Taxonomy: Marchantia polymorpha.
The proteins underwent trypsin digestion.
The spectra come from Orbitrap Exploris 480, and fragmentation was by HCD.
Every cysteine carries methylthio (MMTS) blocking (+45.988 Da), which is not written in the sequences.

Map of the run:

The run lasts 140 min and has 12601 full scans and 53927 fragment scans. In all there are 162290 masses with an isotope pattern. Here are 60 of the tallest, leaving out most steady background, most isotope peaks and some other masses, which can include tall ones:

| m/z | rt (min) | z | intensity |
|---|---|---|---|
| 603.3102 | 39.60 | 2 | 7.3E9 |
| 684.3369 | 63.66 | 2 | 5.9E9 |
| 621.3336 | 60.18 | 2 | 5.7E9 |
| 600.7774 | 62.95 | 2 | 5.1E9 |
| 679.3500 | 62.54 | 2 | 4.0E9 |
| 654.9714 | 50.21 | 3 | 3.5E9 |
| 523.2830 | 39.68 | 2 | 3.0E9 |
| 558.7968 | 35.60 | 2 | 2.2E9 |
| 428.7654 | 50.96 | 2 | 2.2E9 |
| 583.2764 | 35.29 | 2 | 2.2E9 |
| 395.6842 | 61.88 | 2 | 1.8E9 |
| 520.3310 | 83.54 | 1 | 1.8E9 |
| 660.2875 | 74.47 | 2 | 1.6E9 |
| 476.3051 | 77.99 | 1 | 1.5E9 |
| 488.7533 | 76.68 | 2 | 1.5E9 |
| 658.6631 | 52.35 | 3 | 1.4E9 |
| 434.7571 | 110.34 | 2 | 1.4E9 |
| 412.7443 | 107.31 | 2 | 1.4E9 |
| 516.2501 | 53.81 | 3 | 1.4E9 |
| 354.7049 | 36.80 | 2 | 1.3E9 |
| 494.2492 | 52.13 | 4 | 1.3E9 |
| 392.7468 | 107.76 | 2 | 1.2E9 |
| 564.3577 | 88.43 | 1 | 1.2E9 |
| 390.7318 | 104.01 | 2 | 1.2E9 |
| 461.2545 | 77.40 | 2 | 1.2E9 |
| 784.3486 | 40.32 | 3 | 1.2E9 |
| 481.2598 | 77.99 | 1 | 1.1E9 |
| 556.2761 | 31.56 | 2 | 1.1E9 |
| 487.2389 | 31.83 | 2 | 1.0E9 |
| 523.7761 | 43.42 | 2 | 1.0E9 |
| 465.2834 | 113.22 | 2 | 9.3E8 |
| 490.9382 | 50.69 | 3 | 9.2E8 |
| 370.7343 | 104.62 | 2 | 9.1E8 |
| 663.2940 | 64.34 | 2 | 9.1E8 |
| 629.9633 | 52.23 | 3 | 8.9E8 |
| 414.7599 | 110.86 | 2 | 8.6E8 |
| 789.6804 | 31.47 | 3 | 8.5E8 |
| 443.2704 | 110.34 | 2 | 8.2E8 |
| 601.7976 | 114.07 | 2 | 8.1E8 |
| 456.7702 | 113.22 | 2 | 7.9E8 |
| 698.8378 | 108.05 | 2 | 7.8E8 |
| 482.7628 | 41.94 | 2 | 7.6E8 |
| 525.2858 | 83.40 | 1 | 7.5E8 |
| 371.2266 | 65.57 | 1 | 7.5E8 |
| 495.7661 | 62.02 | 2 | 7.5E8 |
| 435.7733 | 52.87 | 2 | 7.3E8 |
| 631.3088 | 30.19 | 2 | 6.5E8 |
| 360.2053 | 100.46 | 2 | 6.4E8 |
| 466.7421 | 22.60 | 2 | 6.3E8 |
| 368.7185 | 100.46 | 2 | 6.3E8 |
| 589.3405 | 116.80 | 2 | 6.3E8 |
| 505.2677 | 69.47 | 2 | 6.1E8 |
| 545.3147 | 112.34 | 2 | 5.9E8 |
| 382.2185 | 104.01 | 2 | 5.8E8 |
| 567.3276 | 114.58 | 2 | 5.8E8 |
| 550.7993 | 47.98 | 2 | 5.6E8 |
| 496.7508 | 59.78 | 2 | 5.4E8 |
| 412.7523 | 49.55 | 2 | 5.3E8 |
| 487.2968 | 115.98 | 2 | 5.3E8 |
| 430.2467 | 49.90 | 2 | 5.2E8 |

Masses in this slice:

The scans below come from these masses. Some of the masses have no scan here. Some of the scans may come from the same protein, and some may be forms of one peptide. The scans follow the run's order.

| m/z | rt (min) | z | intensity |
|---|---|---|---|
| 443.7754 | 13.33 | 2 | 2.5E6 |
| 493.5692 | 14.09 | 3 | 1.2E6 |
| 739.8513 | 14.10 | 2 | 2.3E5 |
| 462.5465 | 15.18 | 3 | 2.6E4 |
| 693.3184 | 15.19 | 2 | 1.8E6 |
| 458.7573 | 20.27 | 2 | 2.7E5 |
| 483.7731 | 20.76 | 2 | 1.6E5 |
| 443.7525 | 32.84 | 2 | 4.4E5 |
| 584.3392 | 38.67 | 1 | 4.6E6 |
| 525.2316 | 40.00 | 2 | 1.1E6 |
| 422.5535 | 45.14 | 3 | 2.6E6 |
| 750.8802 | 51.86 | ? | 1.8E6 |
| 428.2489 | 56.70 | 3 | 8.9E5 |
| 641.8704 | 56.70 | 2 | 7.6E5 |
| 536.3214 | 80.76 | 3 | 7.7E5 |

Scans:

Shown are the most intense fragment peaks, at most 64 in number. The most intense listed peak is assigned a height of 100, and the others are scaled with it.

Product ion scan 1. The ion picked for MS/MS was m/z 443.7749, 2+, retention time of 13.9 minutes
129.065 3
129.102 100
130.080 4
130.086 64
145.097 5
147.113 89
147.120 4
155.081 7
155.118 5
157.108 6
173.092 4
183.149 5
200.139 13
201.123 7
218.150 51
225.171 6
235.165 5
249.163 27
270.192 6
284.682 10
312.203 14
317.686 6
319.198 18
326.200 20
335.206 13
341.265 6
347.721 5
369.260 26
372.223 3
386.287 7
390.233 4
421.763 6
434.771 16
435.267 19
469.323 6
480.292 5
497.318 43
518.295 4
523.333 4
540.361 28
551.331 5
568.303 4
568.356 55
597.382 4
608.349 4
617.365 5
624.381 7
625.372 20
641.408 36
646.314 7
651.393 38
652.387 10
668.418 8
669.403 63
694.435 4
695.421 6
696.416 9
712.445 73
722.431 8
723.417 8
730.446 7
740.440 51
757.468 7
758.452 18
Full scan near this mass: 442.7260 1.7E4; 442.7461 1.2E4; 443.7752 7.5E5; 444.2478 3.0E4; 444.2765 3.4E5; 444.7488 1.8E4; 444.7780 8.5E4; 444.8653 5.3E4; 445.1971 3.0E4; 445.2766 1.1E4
Assigned peaks: 147.11 y1 | 218.15 y2 | 319.20 y3 | 390.23 y4 | 518.30 y5 | 617.37 y6 | 730.45 y7 | 270.19 b2 | 369.26 b3 | 497.32 b4 | 249.16 b4^2 | 568.36 b5 | 284.68 b5^2 | 669.40 b6 | 335.21 b6^2 | 740.44 b7 | 129.10 y1-18 | 130.09 y1-17 | 200.14 y2-18 | 201.12 y2-17 | 372.22 y4-18 | 480.29 b4-17 | 551.33 b5-17 | 651.39 b6-18 | 326.20 b6-18^2 | 722.43 b7-18 | 723.42 b7-17 | 341.27 a3 | 469.32 a4 | 540.36 a5 | 641.41 a6 | 712.45 a7 | 434.77 parent-18^2 | 435.27 parent-17^2 | 145.10 int. AT-28 | 155.08 int. AT-18 | 173.09 int. AT
Ranking: {"RIVQATAK": "99%"}
Protein: non-specific serine/threonine protein kinase (AXG93_2587s1380, A0A176WSA1)

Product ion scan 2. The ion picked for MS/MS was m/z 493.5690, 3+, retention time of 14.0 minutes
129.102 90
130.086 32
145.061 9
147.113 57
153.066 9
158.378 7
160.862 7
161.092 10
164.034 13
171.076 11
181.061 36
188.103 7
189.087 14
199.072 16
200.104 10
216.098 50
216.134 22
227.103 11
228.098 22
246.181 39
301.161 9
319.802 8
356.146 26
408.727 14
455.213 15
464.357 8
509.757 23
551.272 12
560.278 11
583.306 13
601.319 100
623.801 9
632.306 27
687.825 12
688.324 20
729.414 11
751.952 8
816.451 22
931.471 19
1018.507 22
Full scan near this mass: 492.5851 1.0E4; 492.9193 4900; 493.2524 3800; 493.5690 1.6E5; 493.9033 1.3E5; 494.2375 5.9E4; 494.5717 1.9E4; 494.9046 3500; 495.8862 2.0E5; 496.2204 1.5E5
Assigned peaks: 147.11 y1 | 246.18 y2 | 601.32 y5 | 301.16 y5^2 | 729.41 y6 | 816.45 y7 | 408.73 y7^2 | 931.47 y8 | 1018.51 y9 | 509.76 y9^2 | 560.28 y10^2 | 632.31 y12^2 | 216.10 b2 | 129.10 y1-18 | 130.09 y1-17 | 583.31 y5-18 | 551.27 y10-18^2 | 623.80 y12-17^2 | 687.83 y13-17^2 | 199.07 b2-17 | 188.10 a2 | 145.06 int. GS | 161.09 int. ST-28 | 171.08 int. ST-18 | 189.09 int. ST | 216.13 int. SK | 227.10 int. PE | 356.15 int. PEE | 455.21 int. PEEV | 688.32 y13-17^2 13C
Ranking: {"SQGSTSDSKPEEVK": "99%"}
Protein: Translation machinery-associated protein 22 (AXG93_2369s1040, A0A176W702)

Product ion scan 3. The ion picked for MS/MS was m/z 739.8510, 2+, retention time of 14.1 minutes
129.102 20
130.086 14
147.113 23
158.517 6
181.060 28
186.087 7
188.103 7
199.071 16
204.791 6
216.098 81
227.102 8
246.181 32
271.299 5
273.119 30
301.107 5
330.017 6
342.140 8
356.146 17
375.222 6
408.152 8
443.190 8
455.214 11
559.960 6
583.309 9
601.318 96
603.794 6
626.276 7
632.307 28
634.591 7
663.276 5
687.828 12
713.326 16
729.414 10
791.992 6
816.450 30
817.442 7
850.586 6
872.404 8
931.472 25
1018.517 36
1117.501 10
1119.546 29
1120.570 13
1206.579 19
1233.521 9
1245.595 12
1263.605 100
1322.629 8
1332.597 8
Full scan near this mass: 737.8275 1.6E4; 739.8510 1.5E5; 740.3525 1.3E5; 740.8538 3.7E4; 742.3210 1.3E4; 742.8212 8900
Same neutral mass as scan 2, at another charge and at about the same time. Recurring here: that scan's b2, y1, y2, y5, y6, y7, y8 and y12^2.
Assigned peaks: 147.11 y1 | 246.18 y2 | 375.22 y3 | 601.32 y5 | 729.41 y6 | 816.45 y7 | 931.47 y8 | 1119.55 y10 | 1206.58 y11 | 603.79 y11^2 | 1263.61 y12 | 632.31 y12^2 | 216.10 b2 | 273.12 b3 | 1233.52 b12 | 1332.60 b13 | 129.10 y1-18 | 130.09 y1-17 | 583.31 y5-18 | 1245.60 y12-18 | 687.83 y13-17^2 | 199.07 b2-17 | 342.14 b4-18 | 443.19 b5-18 | 188.10 a2 | 186.09 int. QG | 227.10 int. PE | 356.15 int. PEE | 455.21 int. PEEV
Ranking: {"SQGSTSDSKPEEVK": "99%"}
Protein: Translation machinery-associated protein 22 (AXG93_2369s1040, A0A176W702)

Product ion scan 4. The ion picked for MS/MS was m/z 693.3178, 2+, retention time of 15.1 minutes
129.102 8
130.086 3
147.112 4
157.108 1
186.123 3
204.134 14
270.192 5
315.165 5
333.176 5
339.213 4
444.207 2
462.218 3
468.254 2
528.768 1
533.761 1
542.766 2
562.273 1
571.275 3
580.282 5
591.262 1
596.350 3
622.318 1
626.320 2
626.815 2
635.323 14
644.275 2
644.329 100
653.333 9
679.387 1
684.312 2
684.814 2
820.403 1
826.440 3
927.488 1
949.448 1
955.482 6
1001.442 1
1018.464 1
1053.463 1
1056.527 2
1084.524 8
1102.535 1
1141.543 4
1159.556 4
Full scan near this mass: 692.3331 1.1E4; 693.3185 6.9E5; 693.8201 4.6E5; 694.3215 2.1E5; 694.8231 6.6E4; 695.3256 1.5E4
Assigned peaks: 147.11 y1 | 204.13 y2 | 333.18 y3 | 462.22 y4 | 591.26 y5 | 820.40 y7 | 949.45 y8 | 270.19 b2 | 1053.46 b8 | 129.10 y1-18 | 130.09 y1-17 | 186.12 y2-18 | 315.17 y3-18 | 444.21 y4-18 | 1018.46 y9-98 | 339.21 b3-98 | 468.25 b4-98 | 596.35 b5-98 | 826.44 b7-98 | 955.48 b8-98 | 1084.52 b9-98 | 542.77 b9-98^2 | 1141.54 b10-98 | 571.28 b10-98^2 | 644.33 parent-98^2 | 684.31 parent-18^2 | 684.81 parent-18^2 13C
Ranking: {"RLS[+79.9663]EKTEEEGK": "99%"}
Protein: non-specific serine/threonine protein kinase (AXG93_2587s1380, A0A176WSA1)

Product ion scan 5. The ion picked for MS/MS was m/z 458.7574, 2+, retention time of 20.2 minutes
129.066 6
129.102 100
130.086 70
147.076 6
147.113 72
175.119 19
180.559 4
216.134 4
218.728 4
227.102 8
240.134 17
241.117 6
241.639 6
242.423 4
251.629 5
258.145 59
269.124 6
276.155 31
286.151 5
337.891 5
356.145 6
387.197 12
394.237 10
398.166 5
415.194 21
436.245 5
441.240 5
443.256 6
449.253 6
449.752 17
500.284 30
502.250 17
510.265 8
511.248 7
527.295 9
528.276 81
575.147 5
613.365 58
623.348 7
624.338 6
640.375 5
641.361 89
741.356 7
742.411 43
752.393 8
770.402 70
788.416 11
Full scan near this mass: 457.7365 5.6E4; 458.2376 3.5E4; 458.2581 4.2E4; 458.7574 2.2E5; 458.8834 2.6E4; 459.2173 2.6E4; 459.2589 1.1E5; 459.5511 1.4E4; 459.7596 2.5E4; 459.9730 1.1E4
Assigned peaks: 147.11 y1 | 276.16 y2 | 394.24 y6^2 | 286.15 b2 | 415.19 b3 | 528.28 b4 | 641.36 b5 | 770.40 b6 | 129.10 y1-18 | 130.09 y1-17 | 258.15 y2-18 | 269.12 b2-17 | 398.17 b3-17 | 510.27 b4-18 | 511.25 b4-17 | 623.35 b5-18 | 624.34 b5-17 | 752.39 b6-18 | 387.20 a3 | 500.28 a4 | 613.37 a5 | 742.41 a6 | 449.75 parent-18^2
Ranking: {"EREILEK": "95%"}
Protein: non-specific serine/threonine protein kinase (AXG93_2587s1380, A0A176WSA1)

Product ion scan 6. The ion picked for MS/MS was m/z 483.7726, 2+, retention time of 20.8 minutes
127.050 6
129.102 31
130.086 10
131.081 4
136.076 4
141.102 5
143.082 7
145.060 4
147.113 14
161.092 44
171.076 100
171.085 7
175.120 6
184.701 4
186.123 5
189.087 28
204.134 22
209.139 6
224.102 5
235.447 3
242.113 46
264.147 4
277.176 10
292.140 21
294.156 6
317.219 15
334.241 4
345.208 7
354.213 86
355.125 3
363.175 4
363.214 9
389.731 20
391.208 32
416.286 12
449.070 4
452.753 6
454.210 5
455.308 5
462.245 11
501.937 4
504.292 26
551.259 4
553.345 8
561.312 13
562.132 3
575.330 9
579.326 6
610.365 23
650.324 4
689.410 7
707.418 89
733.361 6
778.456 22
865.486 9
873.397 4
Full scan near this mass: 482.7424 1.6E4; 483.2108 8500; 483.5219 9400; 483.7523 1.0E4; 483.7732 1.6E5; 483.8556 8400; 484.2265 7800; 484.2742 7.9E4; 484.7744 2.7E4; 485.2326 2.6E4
Assigned peaks: 147.11 y1 | 204.13 y2 | 317.22 y3 | 416.29 y4 | 553.35 y5 | 277.18 y5^2 | 610.37 y6 | 707.42 y7 | 354.21 y7^2 | 778.46 y8 | 389.73 y8^2 | 865.49 y9 | 189.09 b2 | 551.26 b6 | 650.32 b7 | 129.10 y1-18 | 130.09 y1-17 | 186.12 y2-18 | 171.08 b2-18 | 242.11 b3-18 | 161.09 a2 | 292.14 int. PGH | 294.16 int. GHV | 363.18 int. APGH | 391.21 int. PGHV | 504.29 int. PGHVI | 561.31 int. PGHVIG
Ranking: {"TSAPGHVIGK": "99%"}
Protein: Uncharacterized protein (AXG93_3217s1250, A0A176VWC8)

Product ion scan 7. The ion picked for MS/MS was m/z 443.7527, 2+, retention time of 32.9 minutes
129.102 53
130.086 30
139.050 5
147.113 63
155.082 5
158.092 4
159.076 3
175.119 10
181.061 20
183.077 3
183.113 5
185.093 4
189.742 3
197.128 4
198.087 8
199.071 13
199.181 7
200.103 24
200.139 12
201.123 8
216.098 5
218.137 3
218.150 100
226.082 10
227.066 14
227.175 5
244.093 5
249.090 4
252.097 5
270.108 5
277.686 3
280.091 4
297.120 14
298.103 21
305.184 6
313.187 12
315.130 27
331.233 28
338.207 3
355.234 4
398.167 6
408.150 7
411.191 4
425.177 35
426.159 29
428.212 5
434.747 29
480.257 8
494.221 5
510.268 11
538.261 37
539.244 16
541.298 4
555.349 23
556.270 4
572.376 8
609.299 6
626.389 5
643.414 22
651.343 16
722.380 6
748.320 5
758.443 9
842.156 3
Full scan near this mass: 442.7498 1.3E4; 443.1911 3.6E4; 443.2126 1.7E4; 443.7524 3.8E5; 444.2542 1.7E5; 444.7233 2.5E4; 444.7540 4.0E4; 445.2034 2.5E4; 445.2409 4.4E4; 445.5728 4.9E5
Assigned peaks: 147.11 y1 | 218.15 y2 | 331.23 y3 | 572.38 y5 | 643.41 y6 | 758.44 y7 | 244.09 b2 | 315.13 b3 | 556.27 b5 | 129.10 y1-18 | 130.09 y1-17 | 200.14 y2-18 | 201.12 y2-17 | 555.35 y5-17 | 626.39 y6-17 | 226.08 b2-18 | 227.07 b2-17 | 297.12 b3-18 | 298.10 b3-17 | 425.18 b4-18 | 426.16 b4-17 | 538.26 b5-18 | 539.24 b5-17 | 651.34 b6-18 | 722.38 b7-18 | 216.10 a2 | 434.75 parent-18^2 | 199.18 int. LI-28 | 200.10 int. AQ | 227.18 int. LI | 313.19 int. AQL | 355.23 int. QLI | 428.21 int. DAQL
Ranking: {"QDAQLIAK": "99%"}
Protein: Uncharacterized protein (AXG93_3217s1250, A0A176VWC8)

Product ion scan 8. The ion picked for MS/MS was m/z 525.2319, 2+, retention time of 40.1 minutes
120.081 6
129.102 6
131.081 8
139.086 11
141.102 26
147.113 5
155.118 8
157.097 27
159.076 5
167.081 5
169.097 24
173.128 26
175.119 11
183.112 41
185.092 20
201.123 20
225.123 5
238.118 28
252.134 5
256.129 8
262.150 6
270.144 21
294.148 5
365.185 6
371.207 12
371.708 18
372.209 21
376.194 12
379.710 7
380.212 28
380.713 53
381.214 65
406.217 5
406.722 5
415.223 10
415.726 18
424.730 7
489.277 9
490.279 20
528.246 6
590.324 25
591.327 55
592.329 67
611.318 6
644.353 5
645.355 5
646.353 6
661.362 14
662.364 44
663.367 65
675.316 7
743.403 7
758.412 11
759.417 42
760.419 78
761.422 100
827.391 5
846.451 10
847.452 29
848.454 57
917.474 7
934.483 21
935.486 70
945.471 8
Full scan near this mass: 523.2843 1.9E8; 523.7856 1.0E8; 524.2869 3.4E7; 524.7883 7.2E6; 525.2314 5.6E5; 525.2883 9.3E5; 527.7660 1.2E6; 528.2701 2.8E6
Assigned peaks: 147.11 y1 | 294.15 y2 | 365.19 y3 | 528.25 y4 | 675.32 y5 | 159.08 b2 | 129.10 y1-18 | 611.32 y5-64 | 827.39 y7-64 | 131.08 a2 | 120.08 F immonium
Ranking: {"GTSEFYAM[+15.9949]K": "90%"}
Protein: non-specific serine/threonine protein kinase (AXG93_2587s1380, A0A176WSA1)

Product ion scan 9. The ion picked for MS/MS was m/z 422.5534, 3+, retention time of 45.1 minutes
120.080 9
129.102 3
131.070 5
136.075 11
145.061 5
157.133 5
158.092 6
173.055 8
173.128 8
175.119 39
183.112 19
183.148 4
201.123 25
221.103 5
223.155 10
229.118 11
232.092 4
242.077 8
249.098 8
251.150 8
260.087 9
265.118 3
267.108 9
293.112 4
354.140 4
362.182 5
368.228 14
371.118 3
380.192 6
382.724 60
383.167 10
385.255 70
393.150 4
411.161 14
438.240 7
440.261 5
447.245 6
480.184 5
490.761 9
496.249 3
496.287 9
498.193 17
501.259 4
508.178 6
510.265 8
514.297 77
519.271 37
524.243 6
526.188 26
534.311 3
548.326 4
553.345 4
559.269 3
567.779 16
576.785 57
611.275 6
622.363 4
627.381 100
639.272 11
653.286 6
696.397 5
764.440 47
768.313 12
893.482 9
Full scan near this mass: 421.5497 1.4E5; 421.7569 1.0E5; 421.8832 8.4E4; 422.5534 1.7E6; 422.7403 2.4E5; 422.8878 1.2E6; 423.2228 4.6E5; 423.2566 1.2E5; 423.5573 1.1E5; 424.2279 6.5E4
Assigned peaks: 175.12 y1 | 385.26 y3 | 514.30 y4 | 627.38 y5 | 764.44 y6 | 382.72 y6^2 | 893.48 y7 | 447.25 y7^2 | 490.76 y8^2 | 519.27 y9^2 | 576.79 y10^2 | 229.12 b2 | 639.27 b6 | 158.09 y1-17 | 368.23 y3-17 | 496.29 y4-18 | 438.24 y7-18^2 | 510.27 y9-18^2 | 567.78 y10-18^2 | 201.12 a2 | 611.28 a6 | 145.06 int. GS | 173.06 int. DG | 223.16 int. HI-28 | 242.08 int. DGS-18 | 249.10 int. EH-18 | 251.15 int. HI | 260.09 int. DGS | 267.11 int. EH | 354.14 int. SEH | 362.18 int. EHI-18 | 380.19 int. EHI | 411.16 int. GSEH
Ranking: {"LDGSEHIEPIR": "99%"}
Protein: non-specific serine/threonine protein kinase (AXG93_2587s1380, A0A176WSA1)

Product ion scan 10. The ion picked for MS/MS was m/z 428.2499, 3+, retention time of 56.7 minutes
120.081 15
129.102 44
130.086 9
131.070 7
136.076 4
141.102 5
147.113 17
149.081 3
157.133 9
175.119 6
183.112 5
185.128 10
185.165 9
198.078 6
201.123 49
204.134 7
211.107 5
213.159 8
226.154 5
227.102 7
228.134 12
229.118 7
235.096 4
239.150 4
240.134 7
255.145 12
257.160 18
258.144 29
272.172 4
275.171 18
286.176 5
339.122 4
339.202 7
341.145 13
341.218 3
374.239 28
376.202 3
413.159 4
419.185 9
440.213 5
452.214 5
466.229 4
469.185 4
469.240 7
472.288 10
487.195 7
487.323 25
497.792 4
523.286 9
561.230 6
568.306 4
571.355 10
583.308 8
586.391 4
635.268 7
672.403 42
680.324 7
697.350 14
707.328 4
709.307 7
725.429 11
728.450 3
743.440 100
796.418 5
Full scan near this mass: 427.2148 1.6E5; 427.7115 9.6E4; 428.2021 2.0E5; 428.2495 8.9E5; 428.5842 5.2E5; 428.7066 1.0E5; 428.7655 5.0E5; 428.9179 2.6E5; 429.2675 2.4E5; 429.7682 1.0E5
Assigned peaks: 147.11 y1 | 275.17 y2 | 374.24 y3 | 487.32 y4 | 586.39 y5 | 229.12 b2 | 583.31 b5 | 697.35 b6 | 796.42 b7 | 129.10 y1-18 | 130.09 y1-17 | 257.16 y2-18 | 258.14 y2-17 | 211.11 b2-18 | 339.20 b3-18 | 680.32 b6-17 | 201.12 a2 | 341.15 int. PEN | 341.22 int. LVQ | 440.21 int. PENV | 469.24 int. KPEN
Ranking: {"DLKPENVLVQK": "99%"}
Protein: non-specific serine/threonine protein kinase (AXG93_2587s1380, A0A176WSA1)

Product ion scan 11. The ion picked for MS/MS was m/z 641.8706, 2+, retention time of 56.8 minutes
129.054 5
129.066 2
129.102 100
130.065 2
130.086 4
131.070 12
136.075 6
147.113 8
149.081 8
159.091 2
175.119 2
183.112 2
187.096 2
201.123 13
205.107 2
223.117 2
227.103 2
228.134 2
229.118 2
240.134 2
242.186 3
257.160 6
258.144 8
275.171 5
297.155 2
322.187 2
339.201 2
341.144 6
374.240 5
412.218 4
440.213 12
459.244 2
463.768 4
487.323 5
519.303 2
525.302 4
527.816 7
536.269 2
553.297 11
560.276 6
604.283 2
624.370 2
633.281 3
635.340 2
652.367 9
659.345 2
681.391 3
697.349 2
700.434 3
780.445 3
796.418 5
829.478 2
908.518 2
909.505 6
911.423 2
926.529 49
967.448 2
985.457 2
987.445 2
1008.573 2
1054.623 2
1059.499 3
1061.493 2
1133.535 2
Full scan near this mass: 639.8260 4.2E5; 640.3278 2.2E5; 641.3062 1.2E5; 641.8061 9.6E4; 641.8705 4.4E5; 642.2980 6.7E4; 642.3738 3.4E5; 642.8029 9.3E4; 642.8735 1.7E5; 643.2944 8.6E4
The same neutral mass as scan 10, at another charge and at about the same time. Recurring here: scan 10's b2, b6, b7, y1, y2, y3 and y4.
Assigned peaks: 147.11 y1 | 275.17 y2 | 374.24 y3 | 487.32 y4 | 700.43 y6 | 829.48 y7 | 926.53 y8 | 463.77 y8^2 | 1054.62 y9 | 527.82 y9^2 | 229.12 b2 | 697.35 b6 | 796.42 b7 | 909.51 b8 | 1008.57 b9 | 129.10 y1-18 | 130.09 y1-17 | 257.16 y2-18 | 258.14 y2-17 | 908.52 y8-18 | 519.30 y9-17^2 | 339.20 b3-18 | 201.12 a2 | 341.14 int. PEN | 440.21 int. PENV | 553.30 int. PENVL | 652.37 int. PENVLV
Ranking: {"DLKPENVLVQK": "99%"}
Protein: non-specific serine/threonine protein kinase (AXG93_2587s1380, A0A176WSA1)

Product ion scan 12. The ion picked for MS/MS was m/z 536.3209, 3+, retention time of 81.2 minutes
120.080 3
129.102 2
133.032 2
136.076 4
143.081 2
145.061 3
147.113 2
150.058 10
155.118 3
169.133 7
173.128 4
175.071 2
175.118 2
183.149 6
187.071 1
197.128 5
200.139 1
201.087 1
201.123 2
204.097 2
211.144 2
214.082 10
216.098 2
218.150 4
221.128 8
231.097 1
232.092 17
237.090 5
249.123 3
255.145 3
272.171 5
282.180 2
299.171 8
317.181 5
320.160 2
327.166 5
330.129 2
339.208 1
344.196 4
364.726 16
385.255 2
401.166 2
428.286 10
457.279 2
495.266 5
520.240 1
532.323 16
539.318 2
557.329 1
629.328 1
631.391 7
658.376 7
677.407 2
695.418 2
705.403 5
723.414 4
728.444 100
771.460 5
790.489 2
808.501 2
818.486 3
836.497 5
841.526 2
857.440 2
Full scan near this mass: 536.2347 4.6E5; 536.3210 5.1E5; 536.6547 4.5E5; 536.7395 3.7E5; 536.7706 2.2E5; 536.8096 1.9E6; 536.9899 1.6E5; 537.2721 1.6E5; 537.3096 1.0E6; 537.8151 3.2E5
Assigned peaks: 147.11 y1 | 218.15 y2 | 428.29 y4 | 557.33 y5 | 658.38 y6 | 771.46 y7 | 723.41 b6 | 836.50 b7 | 129.10 y1-18 | 200.14 y2-18 | 201.12 y2-17 | 539.32 y5-18 | 495.27 b4-18 | 705.40 b6-18 | 818.49 b7-18 | 216.10 a2 | 695.42 a6 | 808.50 a7
Ranking: {"ENLRPILLTEPIAK": "99%"}
Protein: non-specific serine/threonine protein kinase (AXG93_2587s1380, A0A176WSA1)
Likely also present: SGSIPVFIPR [z=2] - 145.06 b2 | 175.12 y1 | 232.09 b3 | 272.17 y2 | 385.26 y3 | 532.32 y4 | 631.39 y5 | 728.44 y6 | 841.53 y7

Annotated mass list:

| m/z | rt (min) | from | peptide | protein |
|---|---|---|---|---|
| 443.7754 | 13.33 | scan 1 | RIVQATAK | non-specific serine/threonine protein kinase (A0A176WSA1) |
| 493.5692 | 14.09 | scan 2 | SQGSTSDSKPEEVK | Translation machinery-associated protein 22 (A0A176W702) |
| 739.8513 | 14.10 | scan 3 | SQGSTSDSKPEEVK | Translation machinery-associated protein 22 (A0A176W702) |
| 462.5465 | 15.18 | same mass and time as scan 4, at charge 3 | RLS[+79.9663]EKTEEEGK | non-specific serine/threonine protein kinase (A0A176WSA1) |
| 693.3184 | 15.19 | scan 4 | RLS[+79.9663]EKTEEEGK | non-specific serine/threonine protein kinase (A0A176WSA1) |
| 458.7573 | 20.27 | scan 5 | EREILEK | non-specific serine/threonine protein kinase (A0A176WSA1) |
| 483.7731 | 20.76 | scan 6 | TSAPGHVIGK | Uncharacterized protein (A0A176VWC8) |
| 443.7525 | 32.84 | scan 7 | QDAQLIAK | Uncharacterized protein (A0A176VWC8) |
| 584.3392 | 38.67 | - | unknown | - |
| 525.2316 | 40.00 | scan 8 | GTSEFYAM[+15.9949]K | non-specific serine/threonine protein kinase (A0A176WSA1) |
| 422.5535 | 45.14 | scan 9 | LDGSEHIEPIR | non-specific serine/threonine protein kinase (A0A176WSA1) |
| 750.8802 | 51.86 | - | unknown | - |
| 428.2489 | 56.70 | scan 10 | DLKPENVLVQK | non-specific serine/threonine protein kinase (A0A176WSA1) |
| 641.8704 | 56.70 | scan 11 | DLKPENVLVQK | non-specific serine/threonine protein kinase (A0A176WSA1) |
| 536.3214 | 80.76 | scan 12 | ENLRPILLTEPIAK | non-specific serine/threonine protein kinase (A0A176WSA1) |

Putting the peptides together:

- Scans 1, 4, 5, 8, 9, 10, 11 and 12: 7 peptides of non-specific serine/threonine protein kinase (AXG93_2587s1380, A0A176WSA1). These scans cover residues 692-702, 704-722, 800-808, 827-833, 904-914 and 951-964 of its 1115 residues.
- Scans 6 and 7: 2 peptides of Uncharacterized protein (AXG93_3217s1250, A0A176VWC8). These scans cover residues 85-92 and 347-356 of its 796 residues.